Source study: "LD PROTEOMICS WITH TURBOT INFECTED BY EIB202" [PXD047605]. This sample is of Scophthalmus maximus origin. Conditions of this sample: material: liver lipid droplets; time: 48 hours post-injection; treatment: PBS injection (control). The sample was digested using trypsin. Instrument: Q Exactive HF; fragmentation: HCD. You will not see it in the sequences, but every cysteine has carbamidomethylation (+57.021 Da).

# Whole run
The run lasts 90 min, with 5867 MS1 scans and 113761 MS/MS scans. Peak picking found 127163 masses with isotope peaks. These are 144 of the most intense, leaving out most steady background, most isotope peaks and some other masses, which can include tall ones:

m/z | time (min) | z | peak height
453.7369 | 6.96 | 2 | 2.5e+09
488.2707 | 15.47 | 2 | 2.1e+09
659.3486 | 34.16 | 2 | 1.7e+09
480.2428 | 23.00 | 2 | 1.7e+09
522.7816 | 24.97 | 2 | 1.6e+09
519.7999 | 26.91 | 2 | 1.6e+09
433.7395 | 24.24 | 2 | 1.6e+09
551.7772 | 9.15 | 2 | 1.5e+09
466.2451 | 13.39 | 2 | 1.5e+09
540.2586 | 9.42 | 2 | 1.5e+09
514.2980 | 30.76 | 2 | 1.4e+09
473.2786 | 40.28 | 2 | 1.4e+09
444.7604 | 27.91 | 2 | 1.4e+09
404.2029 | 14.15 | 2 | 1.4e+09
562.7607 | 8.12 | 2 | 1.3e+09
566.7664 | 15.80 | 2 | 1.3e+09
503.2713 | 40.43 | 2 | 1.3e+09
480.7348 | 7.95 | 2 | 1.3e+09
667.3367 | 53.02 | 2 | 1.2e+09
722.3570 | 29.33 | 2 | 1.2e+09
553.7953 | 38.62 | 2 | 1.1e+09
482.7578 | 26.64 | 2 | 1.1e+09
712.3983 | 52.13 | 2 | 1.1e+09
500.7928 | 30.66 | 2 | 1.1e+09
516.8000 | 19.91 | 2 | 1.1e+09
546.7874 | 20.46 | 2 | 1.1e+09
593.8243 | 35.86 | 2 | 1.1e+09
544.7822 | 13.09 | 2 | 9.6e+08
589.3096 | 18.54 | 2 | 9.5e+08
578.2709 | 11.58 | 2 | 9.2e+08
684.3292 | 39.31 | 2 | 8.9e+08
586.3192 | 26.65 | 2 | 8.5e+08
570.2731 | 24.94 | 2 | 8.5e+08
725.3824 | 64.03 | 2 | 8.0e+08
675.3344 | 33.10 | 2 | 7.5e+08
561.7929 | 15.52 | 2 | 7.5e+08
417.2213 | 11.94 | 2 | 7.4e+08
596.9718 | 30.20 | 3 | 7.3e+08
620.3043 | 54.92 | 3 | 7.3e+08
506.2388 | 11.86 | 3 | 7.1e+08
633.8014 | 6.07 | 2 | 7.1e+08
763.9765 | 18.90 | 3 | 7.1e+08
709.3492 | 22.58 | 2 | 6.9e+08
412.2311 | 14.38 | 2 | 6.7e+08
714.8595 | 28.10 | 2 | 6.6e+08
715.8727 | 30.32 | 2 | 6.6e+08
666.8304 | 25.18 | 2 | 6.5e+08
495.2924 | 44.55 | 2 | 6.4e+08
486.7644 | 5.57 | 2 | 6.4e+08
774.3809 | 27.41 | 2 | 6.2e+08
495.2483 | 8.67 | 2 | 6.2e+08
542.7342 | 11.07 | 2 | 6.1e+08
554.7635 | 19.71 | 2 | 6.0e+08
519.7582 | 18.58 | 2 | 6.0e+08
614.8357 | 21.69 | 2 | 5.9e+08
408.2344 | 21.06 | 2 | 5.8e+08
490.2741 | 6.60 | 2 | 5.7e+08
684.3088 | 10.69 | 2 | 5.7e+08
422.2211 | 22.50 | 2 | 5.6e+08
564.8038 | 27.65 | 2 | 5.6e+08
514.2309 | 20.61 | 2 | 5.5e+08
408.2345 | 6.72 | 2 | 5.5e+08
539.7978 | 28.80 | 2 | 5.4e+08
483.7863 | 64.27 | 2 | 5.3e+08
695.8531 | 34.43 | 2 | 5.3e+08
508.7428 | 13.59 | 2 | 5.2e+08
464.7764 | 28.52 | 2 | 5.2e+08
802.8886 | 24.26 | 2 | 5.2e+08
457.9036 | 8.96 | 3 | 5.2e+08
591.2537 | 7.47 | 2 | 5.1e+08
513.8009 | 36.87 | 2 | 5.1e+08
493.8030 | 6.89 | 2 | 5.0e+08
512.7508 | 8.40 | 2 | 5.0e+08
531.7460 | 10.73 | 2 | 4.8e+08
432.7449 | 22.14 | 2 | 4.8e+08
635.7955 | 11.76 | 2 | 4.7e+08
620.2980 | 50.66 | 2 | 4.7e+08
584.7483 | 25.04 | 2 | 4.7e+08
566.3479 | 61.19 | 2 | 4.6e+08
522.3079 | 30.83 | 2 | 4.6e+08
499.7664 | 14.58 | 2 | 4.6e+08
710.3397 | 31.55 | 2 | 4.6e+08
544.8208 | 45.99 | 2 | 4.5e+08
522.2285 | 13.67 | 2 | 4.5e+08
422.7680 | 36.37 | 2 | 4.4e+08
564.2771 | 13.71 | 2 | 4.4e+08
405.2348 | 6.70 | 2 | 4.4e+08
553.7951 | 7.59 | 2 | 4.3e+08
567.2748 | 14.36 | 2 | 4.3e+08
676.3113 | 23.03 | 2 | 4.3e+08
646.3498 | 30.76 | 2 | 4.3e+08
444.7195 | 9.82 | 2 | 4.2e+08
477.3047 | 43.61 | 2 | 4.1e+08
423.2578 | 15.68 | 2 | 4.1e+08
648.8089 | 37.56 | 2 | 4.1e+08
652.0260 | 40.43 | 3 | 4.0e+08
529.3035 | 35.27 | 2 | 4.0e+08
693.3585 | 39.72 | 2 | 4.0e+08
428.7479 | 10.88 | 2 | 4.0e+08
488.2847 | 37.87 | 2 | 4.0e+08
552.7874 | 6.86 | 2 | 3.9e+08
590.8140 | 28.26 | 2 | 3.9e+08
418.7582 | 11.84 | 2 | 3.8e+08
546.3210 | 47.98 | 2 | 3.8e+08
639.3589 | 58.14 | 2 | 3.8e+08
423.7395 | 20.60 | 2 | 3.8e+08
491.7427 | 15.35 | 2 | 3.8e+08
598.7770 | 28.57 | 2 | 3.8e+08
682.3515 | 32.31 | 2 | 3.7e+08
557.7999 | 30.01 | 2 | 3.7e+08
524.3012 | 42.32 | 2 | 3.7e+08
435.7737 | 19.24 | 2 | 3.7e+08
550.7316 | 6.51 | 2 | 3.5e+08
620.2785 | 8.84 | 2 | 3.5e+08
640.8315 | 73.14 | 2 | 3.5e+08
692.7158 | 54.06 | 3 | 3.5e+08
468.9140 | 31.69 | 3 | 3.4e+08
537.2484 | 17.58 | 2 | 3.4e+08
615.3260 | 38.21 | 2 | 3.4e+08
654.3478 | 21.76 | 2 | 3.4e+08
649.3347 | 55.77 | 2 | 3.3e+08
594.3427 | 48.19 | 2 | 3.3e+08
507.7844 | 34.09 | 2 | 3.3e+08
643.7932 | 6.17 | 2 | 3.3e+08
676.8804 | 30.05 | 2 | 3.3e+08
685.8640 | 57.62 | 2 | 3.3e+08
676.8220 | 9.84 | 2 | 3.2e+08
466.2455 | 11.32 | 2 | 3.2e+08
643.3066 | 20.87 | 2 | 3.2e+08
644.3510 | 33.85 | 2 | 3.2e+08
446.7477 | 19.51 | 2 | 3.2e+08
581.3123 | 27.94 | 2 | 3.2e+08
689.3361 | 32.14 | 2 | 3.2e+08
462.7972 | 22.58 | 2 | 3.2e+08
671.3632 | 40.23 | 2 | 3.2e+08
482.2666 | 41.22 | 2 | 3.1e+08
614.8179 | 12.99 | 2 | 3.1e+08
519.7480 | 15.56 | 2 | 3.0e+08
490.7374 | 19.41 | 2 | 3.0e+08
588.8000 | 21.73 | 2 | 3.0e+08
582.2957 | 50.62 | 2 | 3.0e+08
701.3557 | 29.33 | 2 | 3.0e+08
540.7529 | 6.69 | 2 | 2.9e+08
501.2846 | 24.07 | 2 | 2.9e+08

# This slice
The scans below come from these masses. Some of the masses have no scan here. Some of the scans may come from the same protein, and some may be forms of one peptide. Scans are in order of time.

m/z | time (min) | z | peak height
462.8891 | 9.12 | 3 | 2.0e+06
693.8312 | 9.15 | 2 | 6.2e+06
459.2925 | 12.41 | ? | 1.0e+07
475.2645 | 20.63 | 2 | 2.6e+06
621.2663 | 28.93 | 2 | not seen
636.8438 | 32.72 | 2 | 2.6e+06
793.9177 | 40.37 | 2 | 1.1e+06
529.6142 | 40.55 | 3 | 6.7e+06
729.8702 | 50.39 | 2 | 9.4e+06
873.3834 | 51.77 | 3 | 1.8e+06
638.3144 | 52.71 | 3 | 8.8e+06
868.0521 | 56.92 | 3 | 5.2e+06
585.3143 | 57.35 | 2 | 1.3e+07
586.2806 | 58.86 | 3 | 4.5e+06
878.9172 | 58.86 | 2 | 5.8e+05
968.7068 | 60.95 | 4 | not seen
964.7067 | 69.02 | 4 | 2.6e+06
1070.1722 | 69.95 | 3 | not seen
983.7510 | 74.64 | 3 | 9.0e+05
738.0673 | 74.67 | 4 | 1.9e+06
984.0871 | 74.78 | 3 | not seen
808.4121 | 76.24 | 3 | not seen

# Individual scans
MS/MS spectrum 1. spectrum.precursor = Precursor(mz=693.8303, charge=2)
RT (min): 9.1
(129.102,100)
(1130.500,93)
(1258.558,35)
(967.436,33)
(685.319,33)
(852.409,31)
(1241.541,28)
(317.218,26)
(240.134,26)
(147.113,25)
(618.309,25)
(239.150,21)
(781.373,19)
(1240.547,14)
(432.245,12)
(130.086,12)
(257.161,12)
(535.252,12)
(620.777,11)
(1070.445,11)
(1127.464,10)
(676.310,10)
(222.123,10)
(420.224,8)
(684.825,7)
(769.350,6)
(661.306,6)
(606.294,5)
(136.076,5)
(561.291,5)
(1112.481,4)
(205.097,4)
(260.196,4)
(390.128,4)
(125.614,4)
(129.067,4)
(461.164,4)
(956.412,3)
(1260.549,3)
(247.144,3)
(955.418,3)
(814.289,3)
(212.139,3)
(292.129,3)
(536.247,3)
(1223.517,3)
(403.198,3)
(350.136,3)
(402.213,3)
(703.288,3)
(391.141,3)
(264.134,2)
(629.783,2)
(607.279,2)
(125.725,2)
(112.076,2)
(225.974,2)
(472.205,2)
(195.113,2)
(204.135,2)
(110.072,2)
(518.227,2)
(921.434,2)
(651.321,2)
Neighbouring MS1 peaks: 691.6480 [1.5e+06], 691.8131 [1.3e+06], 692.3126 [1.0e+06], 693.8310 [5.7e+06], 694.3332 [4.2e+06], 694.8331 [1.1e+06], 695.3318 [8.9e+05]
Assignments: y1 +K 147.113; y2 +L 260.196; y3 +G 317.218; y4 +D 432.245; y5 +E 561.291; y6 +G 618.309; y7 +Y 781.373; y8 +A 852.409; y9 +D 967.436; y10 +Y 1130.500; y11 +Q 1258.558; y11(2+) 629.783; b2 +KQ 257.161; b3 +Y 420.224; b4 +D 535.252; b5 +A 606.294; b6 +Y 769.350; b8 +GE 955.418; b9 +D 1070.445; b10 +G 1127.464; b11 +L 1240.547; b11(2+) 620.777; y1-H2O 129.102; y1-NH3 130.086; y10-H2O 1112.481; y11-NH3 1241.541; b2-H2O 239.150; b2-NH3 240.134; b3-H2O 402.213; b3-NH3 403.198; b4-NH3 518.227; b11-NH3 1223.517; precursor-H2O(2+) 684.825; precursor-NH3(2+) 685.319; internal-QY-CO 264.134; internal-QY 292.129; internal-YDA 350.136; imm Y 136.076
ID: KQYDAYGEDGLK
Probability correct: 99%
Also possible: none found
From: DnaJ homolog subfamily B member 11 (F2P81_021685, A0A6A4S449)

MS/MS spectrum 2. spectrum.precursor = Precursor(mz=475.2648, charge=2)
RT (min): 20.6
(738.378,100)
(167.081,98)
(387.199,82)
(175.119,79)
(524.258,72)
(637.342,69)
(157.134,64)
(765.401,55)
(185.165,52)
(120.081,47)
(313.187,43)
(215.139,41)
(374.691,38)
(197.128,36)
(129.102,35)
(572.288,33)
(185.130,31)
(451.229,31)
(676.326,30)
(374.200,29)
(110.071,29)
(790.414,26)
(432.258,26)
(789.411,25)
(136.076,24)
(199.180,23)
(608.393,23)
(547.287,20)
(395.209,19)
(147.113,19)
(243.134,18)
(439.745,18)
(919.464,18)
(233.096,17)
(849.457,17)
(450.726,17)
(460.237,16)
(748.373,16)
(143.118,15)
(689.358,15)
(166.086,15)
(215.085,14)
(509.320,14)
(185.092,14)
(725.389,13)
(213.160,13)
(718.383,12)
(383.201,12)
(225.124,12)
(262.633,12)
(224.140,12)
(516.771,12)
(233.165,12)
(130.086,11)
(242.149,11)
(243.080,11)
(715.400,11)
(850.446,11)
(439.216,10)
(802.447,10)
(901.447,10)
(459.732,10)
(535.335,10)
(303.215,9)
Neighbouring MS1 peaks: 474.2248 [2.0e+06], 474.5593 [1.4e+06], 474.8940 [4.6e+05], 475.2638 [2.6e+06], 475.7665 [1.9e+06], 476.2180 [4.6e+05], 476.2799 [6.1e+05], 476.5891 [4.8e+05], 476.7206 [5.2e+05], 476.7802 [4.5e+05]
Assignments: y1 +R 175.119; y3 +PD 387.199; y4 +H 524.258; y4(2+) 262.633; y5 +L 637.342; y6 +Q 765.401; y6(2+) 383.201; y7(2+) +L 439.745; b2 +AL 185.130; b3 +Q 313.187; y6-NH3 748.373; y6-H2O(2+) 374.200; y6-NH3(2+) 374.691; a2 157.134; imm H 110.071
ID: ALQLHPDR
Probability correct: 99%
Also possible: none found
From: DnaJ homolog subfamily B member 11 (F2P81_021685, A0A6A4S449)

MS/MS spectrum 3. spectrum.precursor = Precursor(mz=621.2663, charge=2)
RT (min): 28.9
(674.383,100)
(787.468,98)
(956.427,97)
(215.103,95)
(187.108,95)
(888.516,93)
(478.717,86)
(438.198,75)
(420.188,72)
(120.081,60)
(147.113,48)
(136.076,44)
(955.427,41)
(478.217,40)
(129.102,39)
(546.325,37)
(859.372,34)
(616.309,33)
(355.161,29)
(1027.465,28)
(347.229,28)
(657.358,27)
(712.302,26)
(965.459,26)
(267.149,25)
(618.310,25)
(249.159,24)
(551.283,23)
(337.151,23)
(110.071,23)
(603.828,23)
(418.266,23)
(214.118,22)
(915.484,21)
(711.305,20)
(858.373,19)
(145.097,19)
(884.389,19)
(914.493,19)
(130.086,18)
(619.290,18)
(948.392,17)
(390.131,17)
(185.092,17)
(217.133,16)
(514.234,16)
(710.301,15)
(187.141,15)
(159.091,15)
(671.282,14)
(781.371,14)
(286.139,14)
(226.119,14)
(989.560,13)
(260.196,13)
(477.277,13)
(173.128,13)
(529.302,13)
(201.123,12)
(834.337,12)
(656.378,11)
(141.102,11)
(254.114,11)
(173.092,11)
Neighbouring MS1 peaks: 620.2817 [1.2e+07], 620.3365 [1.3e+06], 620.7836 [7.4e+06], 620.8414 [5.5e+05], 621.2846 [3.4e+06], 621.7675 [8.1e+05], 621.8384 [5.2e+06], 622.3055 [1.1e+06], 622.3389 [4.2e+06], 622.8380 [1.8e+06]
Compared with scan 1, this peptide measures about 145.13 Da lighter. Shared peaks include that scan's y1, y2, y6 and y7. Moved by the same mass: scan 1's b4 to 390.131 (b3 here).
Assignments: y1 +K 147.113; y2 +L 260.196; y6 618.310; y7 +Y 781.371; b3 +[-17.0265]-QYD 390.131; y1-H2O 129.102; y1-NH3 130.086; imm Y 136.076
ID: [-17.0265]-QYDAYGEDGLK
Probability correct: 90%
Also possible: none found
From: DnaJ homolog subfamily B member 11 (F2P81_021685, A0A6A4S449)

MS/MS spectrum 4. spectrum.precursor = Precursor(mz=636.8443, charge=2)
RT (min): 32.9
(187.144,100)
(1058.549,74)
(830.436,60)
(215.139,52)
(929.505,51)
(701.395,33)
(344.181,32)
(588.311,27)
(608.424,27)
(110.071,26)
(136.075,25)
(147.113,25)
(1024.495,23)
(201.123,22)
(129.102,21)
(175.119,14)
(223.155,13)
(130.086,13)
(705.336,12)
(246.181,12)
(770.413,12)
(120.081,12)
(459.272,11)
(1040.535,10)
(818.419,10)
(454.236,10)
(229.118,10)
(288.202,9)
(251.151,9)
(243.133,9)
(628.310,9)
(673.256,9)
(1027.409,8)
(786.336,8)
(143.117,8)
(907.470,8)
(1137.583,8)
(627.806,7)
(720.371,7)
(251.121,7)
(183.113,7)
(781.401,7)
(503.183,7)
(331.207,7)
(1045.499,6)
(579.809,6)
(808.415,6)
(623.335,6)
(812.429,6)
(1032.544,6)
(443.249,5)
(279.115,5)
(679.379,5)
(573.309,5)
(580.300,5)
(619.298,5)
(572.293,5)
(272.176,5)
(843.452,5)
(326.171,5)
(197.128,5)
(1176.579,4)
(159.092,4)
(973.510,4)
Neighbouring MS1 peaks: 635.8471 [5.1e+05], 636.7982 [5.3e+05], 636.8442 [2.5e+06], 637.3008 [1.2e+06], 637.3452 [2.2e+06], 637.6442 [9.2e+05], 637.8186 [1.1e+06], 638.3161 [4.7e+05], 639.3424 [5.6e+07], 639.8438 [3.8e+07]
Assignments: y1 +R 175.119; y3 +GV 331.207; y4 +Q 459.272; y5 +E 588.311; y6 +I 701.395; y7 +E 830.436; y8 +V 929.505; y9 +E 1058.549; b2 +TL 215.139; b3 +E 344.181; b4 +V 443.249; b5 +E 572.293; y7-H2O 812.429; y9-H2O 1040.535; b2-H2O 197.128; b3-H2O 326.171; a2 187.144; internal-EV-CO 201.123; internal-EV 229.118; internal-LE 243.133
ID: TLEVEIEQGVR
Probability correct: 99%
Also possible: none found
From: DnaJ homolog subfamily B member 11 (F2P81_021685, A0A6A4S449)

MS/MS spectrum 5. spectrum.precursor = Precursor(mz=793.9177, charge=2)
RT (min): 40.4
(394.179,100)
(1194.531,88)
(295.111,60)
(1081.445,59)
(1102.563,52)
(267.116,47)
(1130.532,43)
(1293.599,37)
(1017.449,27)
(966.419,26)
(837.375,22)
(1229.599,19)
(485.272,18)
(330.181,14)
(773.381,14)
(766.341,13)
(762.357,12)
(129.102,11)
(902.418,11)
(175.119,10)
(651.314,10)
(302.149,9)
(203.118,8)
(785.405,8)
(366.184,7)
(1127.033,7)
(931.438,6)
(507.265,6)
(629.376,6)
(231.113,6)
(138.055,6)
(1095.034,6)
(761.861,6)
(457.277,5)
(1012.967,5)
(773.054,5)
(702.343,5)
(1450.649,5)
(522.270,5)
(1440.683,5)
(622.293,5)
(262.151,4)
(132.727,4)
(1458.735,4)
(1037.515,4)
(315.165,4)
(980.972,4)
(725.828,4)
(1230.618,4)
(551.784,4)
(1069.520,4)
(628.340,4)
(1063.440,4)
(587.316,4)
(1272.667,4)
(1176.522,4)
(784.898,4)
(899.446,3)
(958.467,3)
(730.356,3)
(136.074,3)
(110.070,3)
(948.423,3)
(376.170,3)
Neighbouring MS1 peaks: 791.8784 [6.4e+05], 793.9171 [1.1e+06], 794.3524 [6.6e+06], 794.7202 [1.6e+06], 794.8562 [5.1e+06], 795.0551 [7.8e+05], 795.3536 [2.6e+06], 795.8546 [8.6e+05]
Assignments: y1 +R 175.119; y5 629.376; y9 1102.563; y9(2+) 551.784; y11 +GL 1272.667; y13 +GE 1458.735; b3 +KGE 315.165; b5 +GL 485.272; b9 958.467; a5 457.277; precursor-NH3(2+) 785.405
ID: KGEGLPNFDNINIR
Probability correct: 90%
Also possible: none found
From: DnaJ homolog subfamily B member 11 (F2P81_021685, A0A6A4S449)
Another precursor seems to contribute: M[+15.9949]FVLDEADEM[+15.9949]LSR, 2+, precursor 794.35. Ions: y2 262.151; b2 295.111; b3 394.179; b4 507.265; y4 522.270; b5 622.293; y5 651.314; y6 766.341; y7 837.375; y8 966.419; y9 1081.445; y10 1194.531; y11 1293.599

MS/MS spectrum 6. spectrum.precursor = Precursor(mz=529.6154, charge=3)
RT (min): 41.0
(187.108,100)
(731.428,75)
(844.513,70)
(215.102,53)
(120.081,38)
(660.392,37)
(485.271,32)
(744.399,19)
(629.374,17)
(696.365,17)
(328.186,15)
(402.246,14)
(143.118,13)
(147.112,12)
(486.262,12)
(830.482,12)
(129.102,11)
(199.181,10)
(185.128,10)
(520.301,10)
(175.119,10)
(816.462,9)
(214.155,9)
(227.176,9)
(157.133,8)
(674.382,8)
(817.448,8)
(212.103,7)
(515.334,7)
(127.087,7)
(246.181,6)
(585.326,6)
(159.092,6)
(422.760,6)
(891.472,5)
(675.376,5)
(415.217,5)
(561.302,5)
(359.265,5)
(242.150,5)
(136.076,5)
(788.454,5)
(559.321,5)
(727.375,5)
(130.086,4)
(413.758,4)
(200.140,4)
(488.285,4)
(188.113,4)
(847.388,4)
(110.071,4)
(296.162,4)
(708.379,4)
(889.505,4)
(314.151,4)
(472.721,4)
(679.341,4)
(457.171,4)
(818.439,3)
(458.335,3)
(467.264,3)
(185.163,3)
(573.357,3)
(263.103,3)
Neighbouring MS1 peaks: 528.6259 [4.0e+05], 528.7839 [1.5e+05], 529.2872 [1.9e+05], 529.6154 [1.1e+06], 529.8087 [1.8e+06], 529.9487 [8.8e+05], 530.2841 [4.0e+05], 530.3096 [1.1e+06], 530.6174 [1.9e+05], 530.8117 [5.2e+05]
Same neutral mass as scan 5, at another charge. Recurring here: that scan's b5, y1 and y5.
Assignments: y1 +R 175.119; y3 +NI 402.246; y4 +I 515.334; y5 +N 629.374; y6 +D 744.399; y7 +F 891.472; b5 485.271; b7 +PN 696.365; y6-NH3 727.375; b5-H2O 467.264; b7-NH3 679.341; imm F 120.081
ID: KGEGLPNFDNINIR
Probability correct: 99%
Also possible: none found
From: DnaJ homolog subfamily B member 11 (F2P81_021685, A0A6A4S449)
Another precursor seems to contribute: DVLASDVLVK, 2+, precursor 529.81. Ions: y1 147.112; b2 215.102; y2 246.181; b3 328.186; y3 359.265; y4 458.335; y5 573.357; y6 660.392; y7 731.428; y8 844.513

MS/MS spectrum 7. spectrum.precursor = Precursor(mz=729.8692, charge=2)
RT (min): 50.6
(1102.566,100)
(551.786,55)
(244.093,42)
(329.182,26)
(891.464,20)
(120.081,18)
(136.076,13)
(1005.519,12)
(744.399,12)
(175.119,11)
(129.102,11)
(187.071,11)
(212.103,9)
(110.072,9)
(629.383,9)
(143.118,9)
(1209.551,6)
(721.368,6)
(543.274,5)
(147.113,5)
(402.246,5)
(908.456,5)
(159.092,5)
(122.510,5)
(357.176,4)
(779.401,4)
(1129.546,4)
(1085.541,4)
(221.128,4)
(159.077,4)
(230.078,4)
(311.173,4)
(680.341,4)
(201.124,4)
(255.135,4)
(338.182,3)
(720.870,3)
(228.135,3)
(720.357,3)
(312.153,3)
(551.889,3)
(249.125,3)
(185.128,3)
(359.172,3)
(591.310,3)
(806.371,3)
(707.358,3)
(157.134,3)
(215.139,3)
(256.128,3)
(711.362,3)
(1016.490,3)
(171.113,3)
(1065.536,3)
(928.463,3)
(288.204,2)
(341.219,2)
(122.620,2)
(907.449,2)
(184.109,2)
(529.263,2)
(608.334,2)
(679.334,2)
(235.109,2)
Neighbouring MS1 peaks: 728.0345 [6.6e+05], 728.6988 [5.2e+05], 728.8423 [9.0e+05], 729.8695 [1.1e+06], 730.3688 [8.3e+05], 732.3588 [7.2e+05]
Against scan 5, this peptide measures about 128.10 Da lighter. Shared peaks include that scan's y1, y5, y9 and y9(2+). Moved by the same mass: that scan's b3 to 187.071 (b2 here), b5 to 357.176 (b4 here).
Assignments: y1 +R 175.119; y2 +I 288.204; y3 +N 402.246; y5 +NI 629.383; y6 +D 744.399; y7 +F 891.464; y8 +N 1005.519; y9 +P 1102.566; y9(2+) 551.786; y10(2+) +L 608.334; b2 +GE 187.071; b3 +G 244.093; b4 +L 357.176; y9-NH3 1085.541; y9-NH3(2+) 543.274; a2 159.077; a4 329.182; precursor-H2O(2+) 720.870; precursor-NH3(2+) 721.368; internal-GL-CO 143.118; internal-GL 171.113; internal-PN-CO 184.109; internal-PN 212.103; internal-NI 228.135; internal-DN 230.078; internal-INI 341.219; internal-PNF 359.172; imm F 120.081
ID: GEGLPNFDNINIR
Probability correct: 99%
Also possible: none found
From: DnaJ homolog subfamily B member 11 (F2P81_021685, A0A6A4S449)

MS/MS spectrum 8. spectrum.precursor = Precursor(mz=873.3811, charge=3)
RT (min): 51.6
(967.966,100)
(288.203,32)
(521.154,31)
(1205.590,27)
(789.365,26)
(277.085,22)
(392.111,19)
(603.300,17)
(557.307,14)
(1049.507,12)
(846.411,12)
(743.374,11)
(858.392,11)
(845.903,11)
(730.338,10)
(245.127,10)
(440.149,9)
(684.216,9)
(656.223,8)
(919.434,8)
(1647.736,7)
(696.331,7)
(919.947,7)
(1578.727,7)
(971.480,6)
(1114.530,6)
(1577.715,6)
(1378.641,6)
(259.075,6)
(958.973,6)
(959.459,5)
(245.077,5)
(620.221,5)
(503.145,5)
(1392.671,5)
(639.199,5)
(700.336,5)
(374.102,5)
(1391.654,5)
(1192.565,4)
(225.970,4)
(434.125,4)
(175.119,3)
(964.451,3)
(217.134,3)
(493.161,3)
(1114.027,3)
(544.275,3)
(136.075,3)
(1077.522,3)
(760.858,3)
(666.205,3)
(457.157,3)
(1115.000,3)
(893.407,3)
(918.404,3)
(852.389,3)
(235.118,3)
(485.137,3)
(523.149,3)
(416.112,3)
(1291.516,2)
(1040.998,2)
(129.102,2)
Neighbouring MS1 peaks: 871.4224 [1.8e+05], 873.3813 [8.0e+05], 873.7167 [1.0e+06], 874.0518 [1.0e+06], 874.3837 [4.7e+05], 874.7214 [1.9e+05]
Assignments: y1 +R 175.119; y2 +L 288.203; y5 +PGD 557.307; y7 +GE 743.374; y8 +D 858.392; y9 +I 971.480; y11 +PH 1205.590; y11(2+) 603.300; y13 +GE 1391.654; y13(2+) 696.331; y14(2+) +E 760.858; y15 +G 1577.715; y15(2+) 789.365; y16(2+) +I 845.903; y17(2+) +F 919.434; y18(2+) +P 967.966; y19(2+) +Y 1049.507; y20(2+) +E 1114.027; b2 +DE 245.077; b3 +M[+15.9949] 392.111; b4 +E 521.154; b5 +Y 684.216; y18-H2O(2+) 958.973; y18-NH3(2+) 959.459; y19-NH3(2+) 1040.998; b3-H2O 374.102; b4-CH4SO 457.157; b4-H2O 503.145; b5-CH4SO 620.221; b5-H2O 666.205; a4 493.161; a5 656.223; internal-PF-CO 217.134; internal-PH 235.118; internal-PF 245.127; internal-EM[+15.9949]-H2O 259.075; internal-EM[+15.9949] 277.085; internal-M[+15.9949]EY 440.149; internal-PFIGE 544.275; imm Y 136.075; y16(2+) isotope 846.411; y20(2+) isotope 1114.530; y15 isotope 1578.727
ID: DEM[+15.9949]EYPFIGEGEPHIDGEPGDLR
Probability correct: 99%
Also possible: none found
From: DnaJ homolog subfamily B member 11 (F2P81_021685, A0A6A4S449)

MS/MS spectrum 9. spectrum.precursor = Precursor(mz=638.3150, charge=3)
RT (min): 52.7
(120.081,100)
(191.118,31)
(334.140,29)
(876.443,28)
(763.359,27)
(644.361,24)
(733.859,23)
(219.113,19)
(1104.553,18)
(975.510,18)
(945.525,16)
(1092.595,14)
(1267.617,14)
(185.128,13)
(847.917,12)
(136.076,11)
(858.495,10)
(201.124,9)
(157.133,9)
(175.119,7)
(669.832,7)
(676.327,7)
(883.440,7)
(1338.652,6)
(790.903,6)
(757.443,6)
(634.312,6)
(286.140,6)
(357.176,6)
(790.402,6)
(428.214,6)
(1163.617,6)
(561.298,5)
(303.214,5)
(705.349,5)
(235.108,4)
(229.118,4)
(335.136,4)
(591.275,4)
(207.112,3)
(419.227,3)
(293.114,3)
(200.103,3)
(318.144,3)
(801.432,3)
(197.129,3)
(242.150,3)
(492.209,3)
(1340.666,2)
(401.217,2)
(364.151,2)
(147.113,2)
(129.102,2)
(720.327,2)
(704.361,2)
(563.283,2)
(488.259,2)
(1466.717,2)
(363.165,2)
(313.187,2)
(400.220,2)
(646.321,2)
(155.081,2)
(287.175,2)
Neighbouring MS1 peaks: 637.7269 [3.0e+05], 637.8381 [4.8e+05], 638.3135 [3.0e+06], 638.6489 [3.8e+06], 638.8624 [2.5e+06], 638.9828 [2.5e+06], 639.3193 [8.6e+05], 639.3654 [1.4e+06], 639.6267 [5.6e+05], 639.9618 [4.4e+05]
Assignments: y1 +R 175.119; y2 +K 303.214; y4 +EE 561.298; y5 +D 676.327; y6 +S 763.359; y7 +L 876.443; y8 +V 975.510; y8(2+) 488.259; y9 +E 1104.553; y10 +Y 1267.617; y10(2+) 634.312; y11 +A 1338.652; y11(2+) 669.832; y12(2+) +A 705.349; y13 +G 1466.717; y13(2+) 733.859; y14(2+) +L 790.402; y15(2+) +D 847.917; y16(2+) +A 883.440; b2 +FA 219.113; b3 +D 334.140; b7 646.321; a2 191.118; internal-GAA 200.103; internal-LS 201.124; internal-AY-CO 207.112; internal-DL 229.118; internal-AY 235.108; internal-LGA 242.150; internal-DLG 286.140; internal-YE 293.114; internal-LGAA 313.187; internal-ADLG 357.176; internal-GAAY 363.165; internal-AYE 364.151; imm F 120.081; imm Y 136.076; y14(2+) isotope 790.903
ID: FADLGAAYEVLSDEEKR
Probability correct: 99%
Also possible: none found
From: DnaJ homolog subfamily B member 11 (F2P81_021685, A0A6A4S449)

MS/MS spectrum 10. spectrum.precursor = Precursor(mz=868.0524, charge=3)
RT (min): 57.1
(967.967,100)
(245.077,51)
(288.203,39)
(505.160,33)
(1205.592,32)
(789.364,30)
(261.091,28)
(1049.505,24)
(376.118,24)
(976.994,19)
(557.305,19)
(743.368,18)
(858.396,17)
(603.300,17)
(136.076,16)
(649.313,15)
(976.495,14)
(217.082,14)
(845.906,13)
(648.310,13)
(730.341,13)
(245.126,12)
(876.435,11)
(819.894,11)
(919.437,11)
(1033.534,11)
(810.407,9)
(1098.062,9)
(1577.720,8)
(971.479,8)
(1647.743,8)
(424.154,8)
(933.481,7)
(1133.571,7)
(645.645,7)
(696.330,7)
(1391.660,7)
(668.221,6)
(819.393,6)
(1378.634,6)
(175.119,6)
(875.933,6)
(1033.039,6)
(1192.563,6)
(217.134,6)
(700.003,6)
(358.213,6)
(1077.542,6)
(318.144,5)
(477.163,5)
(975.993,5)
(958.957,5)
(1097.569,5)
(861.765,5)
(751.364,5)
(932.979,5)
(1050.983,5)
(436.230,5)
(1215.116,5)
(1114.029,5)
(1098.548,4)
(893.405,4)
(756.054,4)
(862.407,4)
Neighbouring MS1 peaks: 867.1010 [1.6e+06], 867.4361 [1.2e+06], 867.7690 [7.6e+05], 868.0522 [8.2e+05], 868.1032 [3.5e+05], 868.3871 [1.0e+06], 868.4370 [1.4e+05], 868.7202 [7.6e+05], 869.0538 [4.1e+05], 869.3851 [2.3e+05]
Compared with scan 8, the neutral mass is about 15.99 Da lighter. Recurring here: that scan's y13(2+), y15, y15(2+), y16(2+), y17(2+), y18(2+), y19(2+) and y20(2+). Shifted by that mass: scan 8's b3 to 376.118, b4 to 505.160, b5 to 668.221.
Assignments: y1 +R 175.119; y2 +L 288.203; y5 +PGD 557.305; y7 +GE 743.368; y8 +D 858.396; y9 +I 971.479; y11 +PH 1205.592; y11(2+) 603.300; y13 +GE 1391.660; y13(2+) 696.330; y15 +GE 1577.720; y15(2+) 789.364; y16(2+) +I 845.906; y17(2+) +F 919.437; y18(2+) +P 967.967; y19(2+) +Y 1049.505; y20(2+) +E 1114.029; b2 +DE 245.077; b3 +M 376.118; b4 +E 505.160; b5 +Y 668.221; y18-H2O(2+) 958.957; a2 217.082; a4 477.163; internal-EM 261.091; internal-PFI 358.213; internal-MEY 424.154; imm Y 136.076
ID: DEMEYPFIGEGEPHIDGEPGDLR
Probability correct: 99%
Also possible: none found
From: DnaJ homolog subfamily B member 11 (F2P81_021685, A0A6A4S449)

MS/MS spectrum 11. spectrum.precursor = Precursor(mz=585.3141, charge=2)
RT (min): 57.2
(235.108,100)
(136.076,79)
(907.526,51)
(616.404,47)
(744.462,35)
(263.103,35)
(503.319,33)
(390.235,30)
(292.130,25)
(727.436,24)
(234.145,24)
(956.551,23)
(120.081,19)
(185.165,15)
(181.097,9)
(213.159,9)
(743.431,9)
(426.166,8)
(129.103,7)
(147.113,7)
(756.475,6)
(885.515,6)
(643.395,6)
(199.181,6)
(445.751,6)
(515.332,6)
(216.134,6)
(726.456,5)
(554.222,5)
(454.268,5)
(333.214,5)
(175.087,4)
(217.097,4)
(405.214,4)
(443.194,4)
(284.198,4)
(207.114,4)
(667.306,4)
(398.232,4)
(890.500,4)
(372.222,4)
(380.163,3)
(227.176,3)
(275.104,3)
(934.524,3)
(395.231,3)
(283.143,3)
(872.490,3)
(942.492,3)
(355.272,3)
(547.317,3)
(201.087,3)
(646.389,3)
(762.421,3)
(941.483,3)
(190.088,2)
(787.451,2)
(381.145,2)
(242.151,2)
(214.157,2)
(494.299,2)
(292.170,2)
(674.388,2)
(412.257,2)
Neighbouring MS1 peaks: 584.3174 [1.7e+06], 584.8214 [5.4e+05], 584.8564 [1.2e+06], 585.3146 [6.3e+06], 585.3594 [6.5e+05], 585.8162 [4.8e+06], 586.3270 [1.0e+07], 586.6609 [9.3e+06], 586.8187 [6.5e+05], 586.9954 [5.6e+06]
Assignments: y1 +K 147.113; y2 +S 234.145; y3 +V 333.214; y4 +G 390.235; y5 +L 503.319; y6 +I 616.404; y7 +Q 744.462; y8 +Y 907.526; y8(2+) 454.268; b2 +DF 263.103; b3 +Y 426.166; b4 +Q 554.222; b5 +I 667.306; y1-H2O 129.103; y2-H2O 216.134; y4-H2O 372.222; y7-H2O 726.456; y7-NH3 727.436; y8-NH3 890.500; y8-NH3(2+) 445.751; a2 235.108; internal-IL-CO 199.181; internal-QI-CO 214.157; internal-IL 227.176; internal-QI 242.151; internal-YQ 292.130; internal-YQI 405.214; internal-QILG 412.257; imm F 120.081; imm Y 136.076
ID: DFYQILGVSK
Probability correct: 99%
Also possible: none found
From: DnaJ homolog subfamily B member 11 (F2P81_021685, A0A6A4S449)
Another precursor seems to contribute: LVAELQGLLGR, 2+, precursor 584.86. Ions: b2 213.159; b3 284.198; y5 515.332; y7 756.475; y8 885.515; y9 956.551

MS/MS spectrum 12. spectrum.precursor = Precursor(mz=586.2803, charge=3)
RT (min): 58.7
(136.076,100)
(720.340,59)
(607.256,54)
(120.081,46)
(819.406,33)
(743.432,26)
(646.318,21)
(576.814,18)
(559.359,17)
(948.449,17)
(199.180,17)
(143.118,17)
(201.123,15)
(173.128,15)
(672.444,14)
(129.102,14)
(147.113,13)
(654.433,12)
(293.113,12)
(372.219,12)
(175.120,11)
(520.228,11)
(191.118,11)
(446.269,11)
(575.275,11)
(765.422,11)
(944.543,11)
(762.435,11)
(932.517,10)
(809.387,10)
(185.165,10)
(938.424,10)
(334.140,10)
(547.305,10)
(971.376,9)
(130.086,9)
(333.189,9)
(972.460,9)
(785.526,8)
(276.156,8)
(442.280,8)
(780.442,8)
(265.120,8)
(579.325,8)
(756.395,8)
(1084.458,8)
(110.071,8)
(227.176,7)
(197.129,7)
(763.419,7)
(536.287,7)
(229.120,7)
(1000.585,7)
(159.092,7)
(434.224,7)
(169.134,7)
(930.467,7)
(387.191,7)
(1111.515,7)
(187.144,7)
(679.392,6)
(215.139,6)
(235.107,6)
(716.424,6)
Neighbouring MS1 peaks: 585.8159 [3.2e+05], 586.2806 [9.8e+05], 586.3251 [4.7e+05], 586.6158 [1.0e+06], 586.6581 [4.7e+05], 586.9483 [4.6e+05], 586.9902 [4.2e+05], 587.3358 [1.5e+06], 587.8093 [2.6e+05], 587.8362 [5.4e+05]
Compared with scan 9, the neutral mass is about 156.10 Da lighter. Shared peaks include scan 9's b3 and b7. Moved by the same mass: scan 9's y2 to 147.113 (y1 here), y5 to 520.228 (y4 here), y6 to 607.256 (y5 here), y7 to 720.340 (y6 here), y8 to 819.406 (y7 here).
Assignments: y1 +K 147.113; y2 +E 276.156; y4 +DE 520.228; y5 +S 607.256; y6 +L 720.340; y7 +V 819.406; y8 +E 948.449; y9 +Y 1111.515; b3 +FAD 334.140; b6 +LGA 575.275; b7 +A 646.318; b8 +Y 809.387; b9 +E 938.424; y1-H2O 129.102; y1-NH3 130.086; y3-H2O 387.191; a2 191.118; internal-LS-CO 173.128; internal-LS 201.123; internal-DL 229.120; internal-AY 235.107; internal-YE-CO 265.120; internal-YE 293.113; imm F 120.081; imm Y 136.076
ID: FADLGAAYEVLSDEEK
Probability correct: 99%
Also possible: none found
From: DnaJ homolog subfamily B member 11 (F2P81_021685, A0A6A4S449)
Another precursor seems to contribute: IHFPLATYAPVISAEK, 3+, precursor 586.33. Ions: y4 434.224; y5 547.305; b6 679.392; y7 743.432; b7 780.442

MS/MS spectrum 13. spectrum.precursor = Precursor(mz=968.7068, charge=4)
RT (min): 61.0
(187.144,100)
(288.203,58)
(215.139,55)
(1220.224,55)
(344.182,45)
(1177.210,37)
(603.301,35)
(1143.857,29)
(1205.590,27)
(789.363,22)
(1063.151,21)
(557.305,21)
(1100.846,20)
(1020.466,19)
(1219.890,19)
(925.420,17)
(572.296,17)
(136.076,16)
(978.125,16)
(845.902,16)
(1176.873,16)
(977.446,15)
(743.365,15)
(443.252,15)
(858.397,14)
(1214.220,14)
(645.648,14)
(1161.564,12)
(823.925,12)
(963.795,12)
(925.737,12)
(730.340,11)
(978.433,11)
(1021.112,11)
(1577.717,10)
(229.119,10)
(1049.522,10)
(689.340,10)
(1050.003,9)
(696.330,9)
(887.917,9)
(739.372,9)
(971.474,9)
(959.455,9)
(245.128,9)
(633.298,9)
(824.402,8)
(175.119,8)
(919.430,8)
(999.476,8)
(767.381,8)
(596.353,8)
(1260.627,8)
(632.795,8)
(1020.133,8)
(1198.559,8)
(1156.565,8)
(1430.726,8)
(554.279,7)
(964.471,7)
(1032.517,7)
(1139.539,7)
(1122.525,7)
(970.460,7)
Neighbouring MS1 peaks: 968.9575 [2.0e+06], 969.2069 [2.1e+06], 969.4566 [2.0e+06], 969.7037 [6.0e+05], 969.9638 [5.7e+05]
Relative to scan 8, this peptide measures about 1253.68 Da heavier. The peaks in common include scan 8's y9, y11, y11(2+), y13(2+), y15, y15(2+), y16(2+) and y17(2+).
Assignments: y1 +R 175.119; y2 +L 288.203; y5 +PGD 557.305; y7 +GE 743.365; y8 +D 858.397; y9 +I 971.474; y11 +PH 1205.590; y11(2+) 603.301; y13(2+) +GE 696.330; y15 +GE 1577.717; y15(2+) 789.363; y16(2+) +I 845.902; y17(2+) +F 919.430; y18(3+) +P 645.648; y24(3+) 925.420; y26(3+) +GV 977.446; y27(3+) +Q 1020.133; y28(3+) +E 1063.151; y29(3+) +I 1100.846; y30(3+) +E 1143.857; y31(3+) +V 1176.873; y32(3+) +E 1219.890; b2 +TL 215.139; b3 +E 344.182; b4 +V 443.252; b5 +E 572.296; b15(2+) 887.917; y18-NH3(2+) 959.455; b5-H2O 554.279; b19-NH3(2+) 1139.539; a2 187.144; internal-EV 229.119; internal-PF 245.128; imm Y 136.076; y27(3+) isotope 1020.466; y31(3+) isotope 1177.210; y32(3+) isotope 1220.224
ID: TLEVEIEQGVRDEM[+15.9949]EYPFIGEGEPHIDGEPGDLR
Probability correct: 99%
Also possible: none found
From: DnaJ homolog subfamily B member 11 (F2P81_021685, A0A6A4S449)

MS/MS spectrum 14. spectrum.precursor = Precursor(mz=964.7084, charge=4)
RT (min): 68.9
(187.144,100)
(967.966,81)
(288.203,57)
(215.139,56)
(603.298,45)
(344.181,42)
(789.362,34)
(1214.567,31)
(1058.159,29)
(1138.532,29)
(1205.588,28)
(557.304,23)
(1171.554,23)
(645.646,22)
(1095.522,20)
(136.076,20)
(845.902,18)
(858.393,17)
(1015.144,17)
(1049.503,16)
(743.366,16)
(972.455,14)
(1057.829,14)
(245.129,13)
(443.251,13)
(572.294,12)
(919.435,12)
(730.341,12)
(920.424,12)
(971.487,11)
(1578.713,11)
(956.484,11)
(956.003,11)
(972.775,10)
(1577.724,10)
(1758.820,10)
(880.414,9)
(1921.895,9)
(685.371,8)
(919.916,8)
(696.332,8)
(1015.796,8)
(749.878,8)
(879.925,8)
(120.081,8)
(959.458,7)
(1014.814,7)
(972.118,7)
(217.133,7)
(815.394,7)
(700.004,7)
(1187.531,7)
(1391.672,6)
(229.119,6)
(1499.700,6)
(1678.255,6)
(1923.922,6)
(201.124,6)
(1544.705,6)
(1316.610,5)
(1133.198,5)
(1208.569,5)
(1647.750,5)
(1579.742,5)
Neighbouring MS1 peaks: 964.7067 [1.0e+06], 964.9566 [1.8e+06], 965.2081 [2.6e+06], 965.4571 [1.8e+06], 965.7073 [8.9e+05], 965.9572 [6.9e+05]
Against scan 13, the neutral mass is about 15.99 Da lighter. The peaks in common include that scan's y11, y11(2+), y13(2+), y15, y15(2+), y16(2+), y17(2+) and y18(3+). Moved by the same mass, divided by the ion's charge: scan 13's b15(2+) to 879.925, y26(3+) to 972.118, y27(3+) to 1014.814, y28(3+) to 1057.829, y29(3+) to 1095.522.
Assignments: y2 +LR 288.203; y5 +PGD 557.304; y7 +GE 743.366; y8 +D 858.393; y9 +I 971.487; y11 +PH 1205.588; y11(2+) 603.298; y13 +GE 1391.672; y13(2+) 696.332; y15 +GE 1577.724; y15(2+) 789.362; y16(2+) +I 845.902; y17(2+) +F 919.435; y18(2+) +P 967.966; y18(3+) 645.646; y19(2+) +Y 1049.503; y19(3+) 700.004; y26(3+) 972.118; y27(3+) +Q 1014.814; y28(3+) +E 1057.829; y29(3+) +I 1095.522; y30(3+) +E 1138.532; y31(3+) +V 1171.554; y32(3+) +E 1214.567; b2 +TL 215.139; b3 +E 344.181; b4 +V 443.251; b5 +E 572.294; b6 +I 685.371; b13(2+) 749.878; b14(2+) +M 815.394; b15 +E 1758.820; b15(2+) 879.925; b16 +Y 1921.895; b26(2+) 1499.700; y12-H2O 1316.610; y18-NH3(2+) 959.458; a2 187.144; internal-EV-CO 201.124; internal-PF-CO 217.133; internal-EV 229.119; internal-PF 245.129; imm F 120.081; imm Y 136.076; y26(3+) isotope 972.455; y27(3+) isotope 1015.144; y28(3+) isotope 1058.159
ID: TLEVEIEQGVRDEMEYPFIGEGEPHIDGEPGDLR
Probability correct: 99%
Also possible: none found
From: DnaJ homolog subfamily B member 11 (F2P81_021685, A0A6A4S449)

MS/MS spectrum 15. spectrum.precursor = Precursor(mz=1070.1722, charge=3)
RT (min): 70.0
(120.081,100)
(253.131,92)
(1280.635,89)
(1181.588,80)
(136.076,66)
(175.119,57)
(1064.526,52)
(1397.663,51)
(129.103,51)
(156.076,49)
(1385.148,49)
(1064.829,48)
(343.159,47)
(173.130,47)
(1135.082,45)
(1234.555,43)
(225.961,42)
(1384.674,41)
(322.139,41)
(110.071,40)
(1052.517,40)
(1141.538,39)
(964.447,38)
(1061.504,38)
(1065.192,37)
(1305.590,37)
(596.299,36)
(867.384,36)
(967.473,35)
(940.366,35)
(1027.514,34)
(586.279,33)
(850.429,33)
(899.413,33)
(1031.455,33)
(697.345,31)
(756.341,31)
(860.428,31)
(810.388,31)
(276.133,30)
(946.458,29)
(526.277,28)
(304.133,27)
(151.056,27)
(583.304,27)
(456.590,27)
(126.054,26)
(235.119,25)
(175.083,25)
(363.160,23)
Assignments: nothing assigned
ID: no confident match

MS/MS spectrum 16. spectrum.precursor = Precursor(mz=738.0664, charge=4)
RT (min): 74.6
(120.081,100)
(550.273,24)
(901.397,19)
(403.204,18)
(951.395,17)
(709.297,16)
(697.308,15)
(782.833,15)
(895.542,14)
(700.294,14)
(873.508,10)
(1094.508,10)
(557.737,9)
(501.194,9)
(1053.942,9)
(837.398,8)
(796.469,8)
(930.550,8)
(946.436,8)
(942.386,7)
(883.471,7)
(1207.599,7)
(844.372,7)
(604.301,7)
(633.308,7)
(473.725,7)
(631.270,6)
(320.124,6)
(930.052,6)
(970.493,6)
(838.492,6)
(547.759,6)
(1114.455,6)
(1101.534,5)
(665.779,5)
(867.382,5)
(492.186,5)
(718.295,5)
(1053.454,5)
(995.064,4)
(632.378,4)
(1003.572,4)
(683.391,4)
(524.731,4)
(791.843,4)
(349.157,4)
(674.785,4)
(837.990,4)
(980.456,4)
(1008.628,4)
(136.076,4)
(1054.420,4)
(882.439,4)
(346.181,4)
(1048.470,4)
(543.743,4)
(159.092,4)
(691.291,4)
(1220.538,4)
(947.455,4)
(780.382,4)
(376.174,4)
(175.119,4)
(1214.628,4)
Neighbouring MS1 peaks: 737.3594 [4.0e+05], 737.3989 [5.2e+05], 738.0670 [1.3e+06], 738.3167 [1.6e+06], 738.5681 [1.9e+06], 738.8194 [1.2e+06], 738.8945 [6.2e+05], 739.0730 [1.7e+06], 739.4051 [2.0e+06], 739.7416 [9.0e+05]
Assignments: y1 +R 175.119; y3 +GN 346.181; y4 +G 403.204; y5 +F 550.273; y6 +M[+15.9949] 697.308; y6(2+) 349.157; y7 +F 844.372; y8 +G 901.397; y9 +F 1048.470; y9(2+) 524.731; b9(2+) 501.194; b10 +I 1114.455; b10(2+) 557.737; b11(2+) +F 631.270; b12(2+) +S 674.785; b13(2+) +S 718.295; b14(2+) +F 791.843; b17(2+) +FGD 951.395; y6-CH4SO 633.308; y7-CH4SO 780.382; y8-CH4SO 837.398; b9-H2O(2+) 492.186; b12-H2O(2+) 665.779; b13-H2O(2+) 709.297; b14-H2O(2+) 782.833; b17-H2O(2+) 942.386; internal-FGD 320.124; imm F 120.081
ID: EGHHSSHNDIFSSFFGDFGFM[+15.9949]FGGNR
Probability correct: 99%
Also possible: none found
From: DnaJ homolog subfamily B member 11 (F2P81_021685, A0A6A4S449)
Another precursor seems to contribute: MMLMSPLTSYFR, 2+, precursor 738.86. Ions: b3 376.174; y7 883.471; y8 970.493; y9 1101.534; y10 1214.628

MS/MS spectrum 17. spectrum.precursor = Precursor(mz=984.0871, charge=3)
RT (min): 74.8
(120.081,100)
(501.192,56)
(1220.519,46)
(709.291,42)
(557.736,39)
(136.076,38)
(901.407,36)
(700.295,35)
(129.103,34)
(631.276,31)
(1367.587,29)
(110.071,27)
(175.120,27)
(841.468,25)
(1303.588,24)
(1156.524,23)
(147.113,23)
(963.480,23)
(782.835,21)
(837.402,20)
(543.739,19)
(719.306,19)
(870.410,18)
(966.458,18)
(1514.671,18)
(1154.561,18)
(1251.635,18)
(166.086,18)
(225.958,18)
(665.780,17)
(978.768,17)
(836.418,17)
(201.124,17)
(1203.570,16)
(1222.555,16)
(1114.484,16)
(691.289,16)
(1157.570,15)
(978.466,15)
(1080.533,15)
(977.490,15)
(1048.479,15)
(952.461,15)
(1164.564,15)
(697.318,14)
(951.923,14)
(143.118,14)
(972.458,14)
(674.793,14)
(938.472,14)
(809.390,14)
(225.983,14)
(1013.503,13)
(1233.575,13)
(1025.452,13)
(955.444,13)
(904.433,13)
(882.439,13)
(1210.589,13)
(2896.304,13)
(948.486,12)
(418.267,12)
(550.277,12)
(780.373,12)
Assignments: y1 +R 175.120; y5 550.277; y6 +M[+15.9949] 697.318; y8 +GF 901.407; y9 +F 1048.479; y11 +GD 1220.519; y12 +F 1367.587; y13 +F 1514.671; b9(2+) 501.192; b10 +I 1114.484; b10(2+) 557.736; b11(2+) +F 631.276; b12(2+) +S 674.793; y8-CH4SO 837.402; y11-CH4SO 1156.524; y12-CH4SO 1303.588; b12-H2O(2+) 665.780; b13-H2O(2+) 709.291; b14-H2O(2+) 782.835; imm H 110.071; imm F 120.081
ID: EGHHSSHNDIFSSFFGDFGFM[+15.9949]FGGNR with an M+1 precursor
Probability correct: 90%
Also possible: none found
From: DnaJ homolog subfamily B member 11 (F2P81_021685, A0A6A4S449)

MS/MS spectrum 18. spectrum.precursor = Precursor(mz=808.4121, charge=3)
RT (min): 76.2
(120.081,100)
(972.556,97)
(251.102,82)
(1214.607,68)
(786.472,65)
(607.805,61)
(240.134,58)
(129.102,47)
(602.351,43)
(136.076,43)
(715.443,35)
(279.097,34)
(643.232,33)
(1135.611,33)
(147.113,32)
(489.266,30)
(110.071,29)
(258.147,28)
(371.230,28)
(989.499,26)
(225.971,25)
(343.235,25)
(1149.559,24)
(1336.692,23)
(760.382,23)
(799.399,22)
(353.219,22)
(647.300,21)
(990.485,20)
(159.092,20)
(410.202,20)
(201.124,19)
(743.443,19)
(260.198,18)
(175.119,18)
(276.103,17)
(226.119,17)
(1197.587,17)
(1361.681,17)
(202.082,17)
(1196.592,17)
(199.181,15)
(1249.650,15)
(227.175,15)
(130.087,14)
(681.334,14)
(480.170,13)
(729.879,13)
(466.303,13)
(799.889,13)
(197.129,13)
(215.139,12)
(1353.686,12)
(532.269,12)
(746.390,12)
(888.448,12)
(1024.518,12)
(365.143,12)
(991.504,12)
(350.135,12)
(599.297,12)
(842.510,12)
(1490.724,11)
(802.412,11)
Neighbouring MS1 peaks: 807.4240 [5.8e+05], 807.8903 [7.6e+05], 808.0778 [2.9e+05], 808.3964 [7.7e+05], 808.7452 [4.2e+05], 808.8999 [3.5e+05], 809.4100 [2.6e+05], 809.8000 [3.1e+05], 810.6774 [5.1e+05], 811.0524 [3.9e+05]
Assignments: y1 +K 147.113; y4 +EQQ 532.269; y5 +D 647.300; y6 +L 760.382; y7 +Q 888.448; y8 +T 989.499; y10 +PQ 1214.607; y10(2+) 607.805; y11 +F 1361.681; y11(2+) 681.334; y12 +E 1490.724; b3 +GSL 258.147; b4 +I 371.230; y1-H2O 129.102; y1-NH3 130.087; y10-H2O 1196.592; y10-NH3 1197.587; y10-NH3(2+) 599.297; b3-H2O 240.134; b4-H2O 353.219; b5-H2O 466.303; a4 343.235; precursor-NH3(3+) 802.412; internal-SFD 350.135; imm F 120.081
ID: GSLIISFDVEFPQTQLDEQQK with an M+1 precursor
Probability correct: 99%
Also possible: none found
From: DnaJ homolog subfamily B member 11 (F2P81_021685, A0A6A4S449)

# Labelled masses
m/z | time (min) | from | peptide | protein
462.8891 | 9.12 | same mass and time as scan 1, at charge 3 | KQYDAYGEDGLK | DnaJ homolog subfamily B member 11 (A0A6A4S449)
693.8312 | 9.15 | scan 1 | KQYDAYGEDGLK | DnaJ homolog subfamily B member 11 (A0A6A4S449)
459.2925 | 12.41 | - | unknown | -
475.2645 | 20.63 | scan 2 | ALQLHPDR | DnaJ homolog subfamily B member 11 (A0A6A4S449)
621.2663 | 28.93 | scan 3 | [-17.0265]-QYDAYGEDGLK | DnaJ homolog subfamily B member 11 (A0A6A4S449)
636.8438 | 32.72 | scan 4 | TLEVEIEQGVR | DnaJ homolog subfamily B member 11 (A0A6A4S449)
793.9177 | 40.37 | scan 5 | KGEGLPNFDNINIR | DnaJ homolog subfamily B member 11 (A0A6A4S449)
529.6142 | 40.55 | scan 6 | KGEGLPNFDNINIR | DnaJ homolog subfamily B member 11 (A0A6A4S449)
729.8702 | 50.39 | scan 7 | GEGLPNFDNINIR | DnaJ homolog subfamily B member 11 (A0A6A4S449)
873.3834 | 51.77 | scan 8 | DEM[+15.9949]EYPFIGEGEPHIDGEPGDLR | DnaJ homolog subfamily B member 11 (A0A6A4S449)
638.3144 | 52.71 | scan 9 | FADLGAAYEVLSDEEKR | DnaJ homolog subfamily B member 11 (A0A6A4S449)
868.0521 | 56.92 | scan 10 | DEMEYPFIGEGEPHIDGEPGDLR | DnaJ homolog subfamily B member 11 (A0A6A4S449)
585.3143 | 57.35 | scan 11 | DFYQILGVSK | DnaJ homolog subfamily B member 11 (A0A6A4S449)
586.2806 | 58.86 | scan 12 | FADLGAAYEVLSDEEK | DnaJ homolog subfamily B member 11 (A0A6A4S449)
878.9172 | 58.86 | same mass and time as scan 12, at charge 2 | FADLGAAYEVLSDEEK | DnaJ homolog subfamily B member 11 (A0A6A4S449)
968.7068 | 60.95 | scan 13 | TLEVEIEQGVRDEM[+15.9949]EYPFIGEGEPHIDGEPGDLR | DnaJ homolog subfamily B member 11 (A0A6A4S449)
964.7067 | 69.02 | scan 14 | TLEVEIEQGVRDEMEYPFIGEGEPHIDGEPGDLR | DnaJ homolog subfamily B member 11 (A0A6A4S449)
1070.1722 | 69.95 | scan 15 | unknown | -
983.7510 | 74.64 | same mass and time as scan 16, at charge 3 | EGHHSSHNDIFSSFFGDFGFM[+15.9949]FGGNR | DnaJ homolog subfamily B member 11 (A0A6A4S449)
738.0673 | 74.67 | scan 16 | EGHHSSHNDIFSSFFGDFGFM[+15.9949]FGGNR | DnaJ homolog subfamily B member 11 (A0A6A4S449)
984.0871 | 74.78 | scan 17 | EGHHSSHNDIFSSFFGDFGFM[+15.9949]FGGNR with an M+1 precursor | DnaJ homolog subfamily B member 11 (A0A6A4S449)
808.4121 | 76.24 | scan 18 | GSLIISFDVEFPQTQLDEQQK with an M+1 precursor | DnaJ homolog subfamily B member 11 (A0A6A4S449)

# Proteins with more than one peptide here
- Scans 1, 2, 3, 4, 5, 6, 7, 8, 9, 10, 11, 12, 13, 14, 16, 17 and 18: 13 peptides of DnaJ homolog subfamily B member 11 (F2P81_021685, A0A6A4S449). These scans cover residues 27-36, 51-58, 69-123, 209-242 and 304-338 of its 399 residues.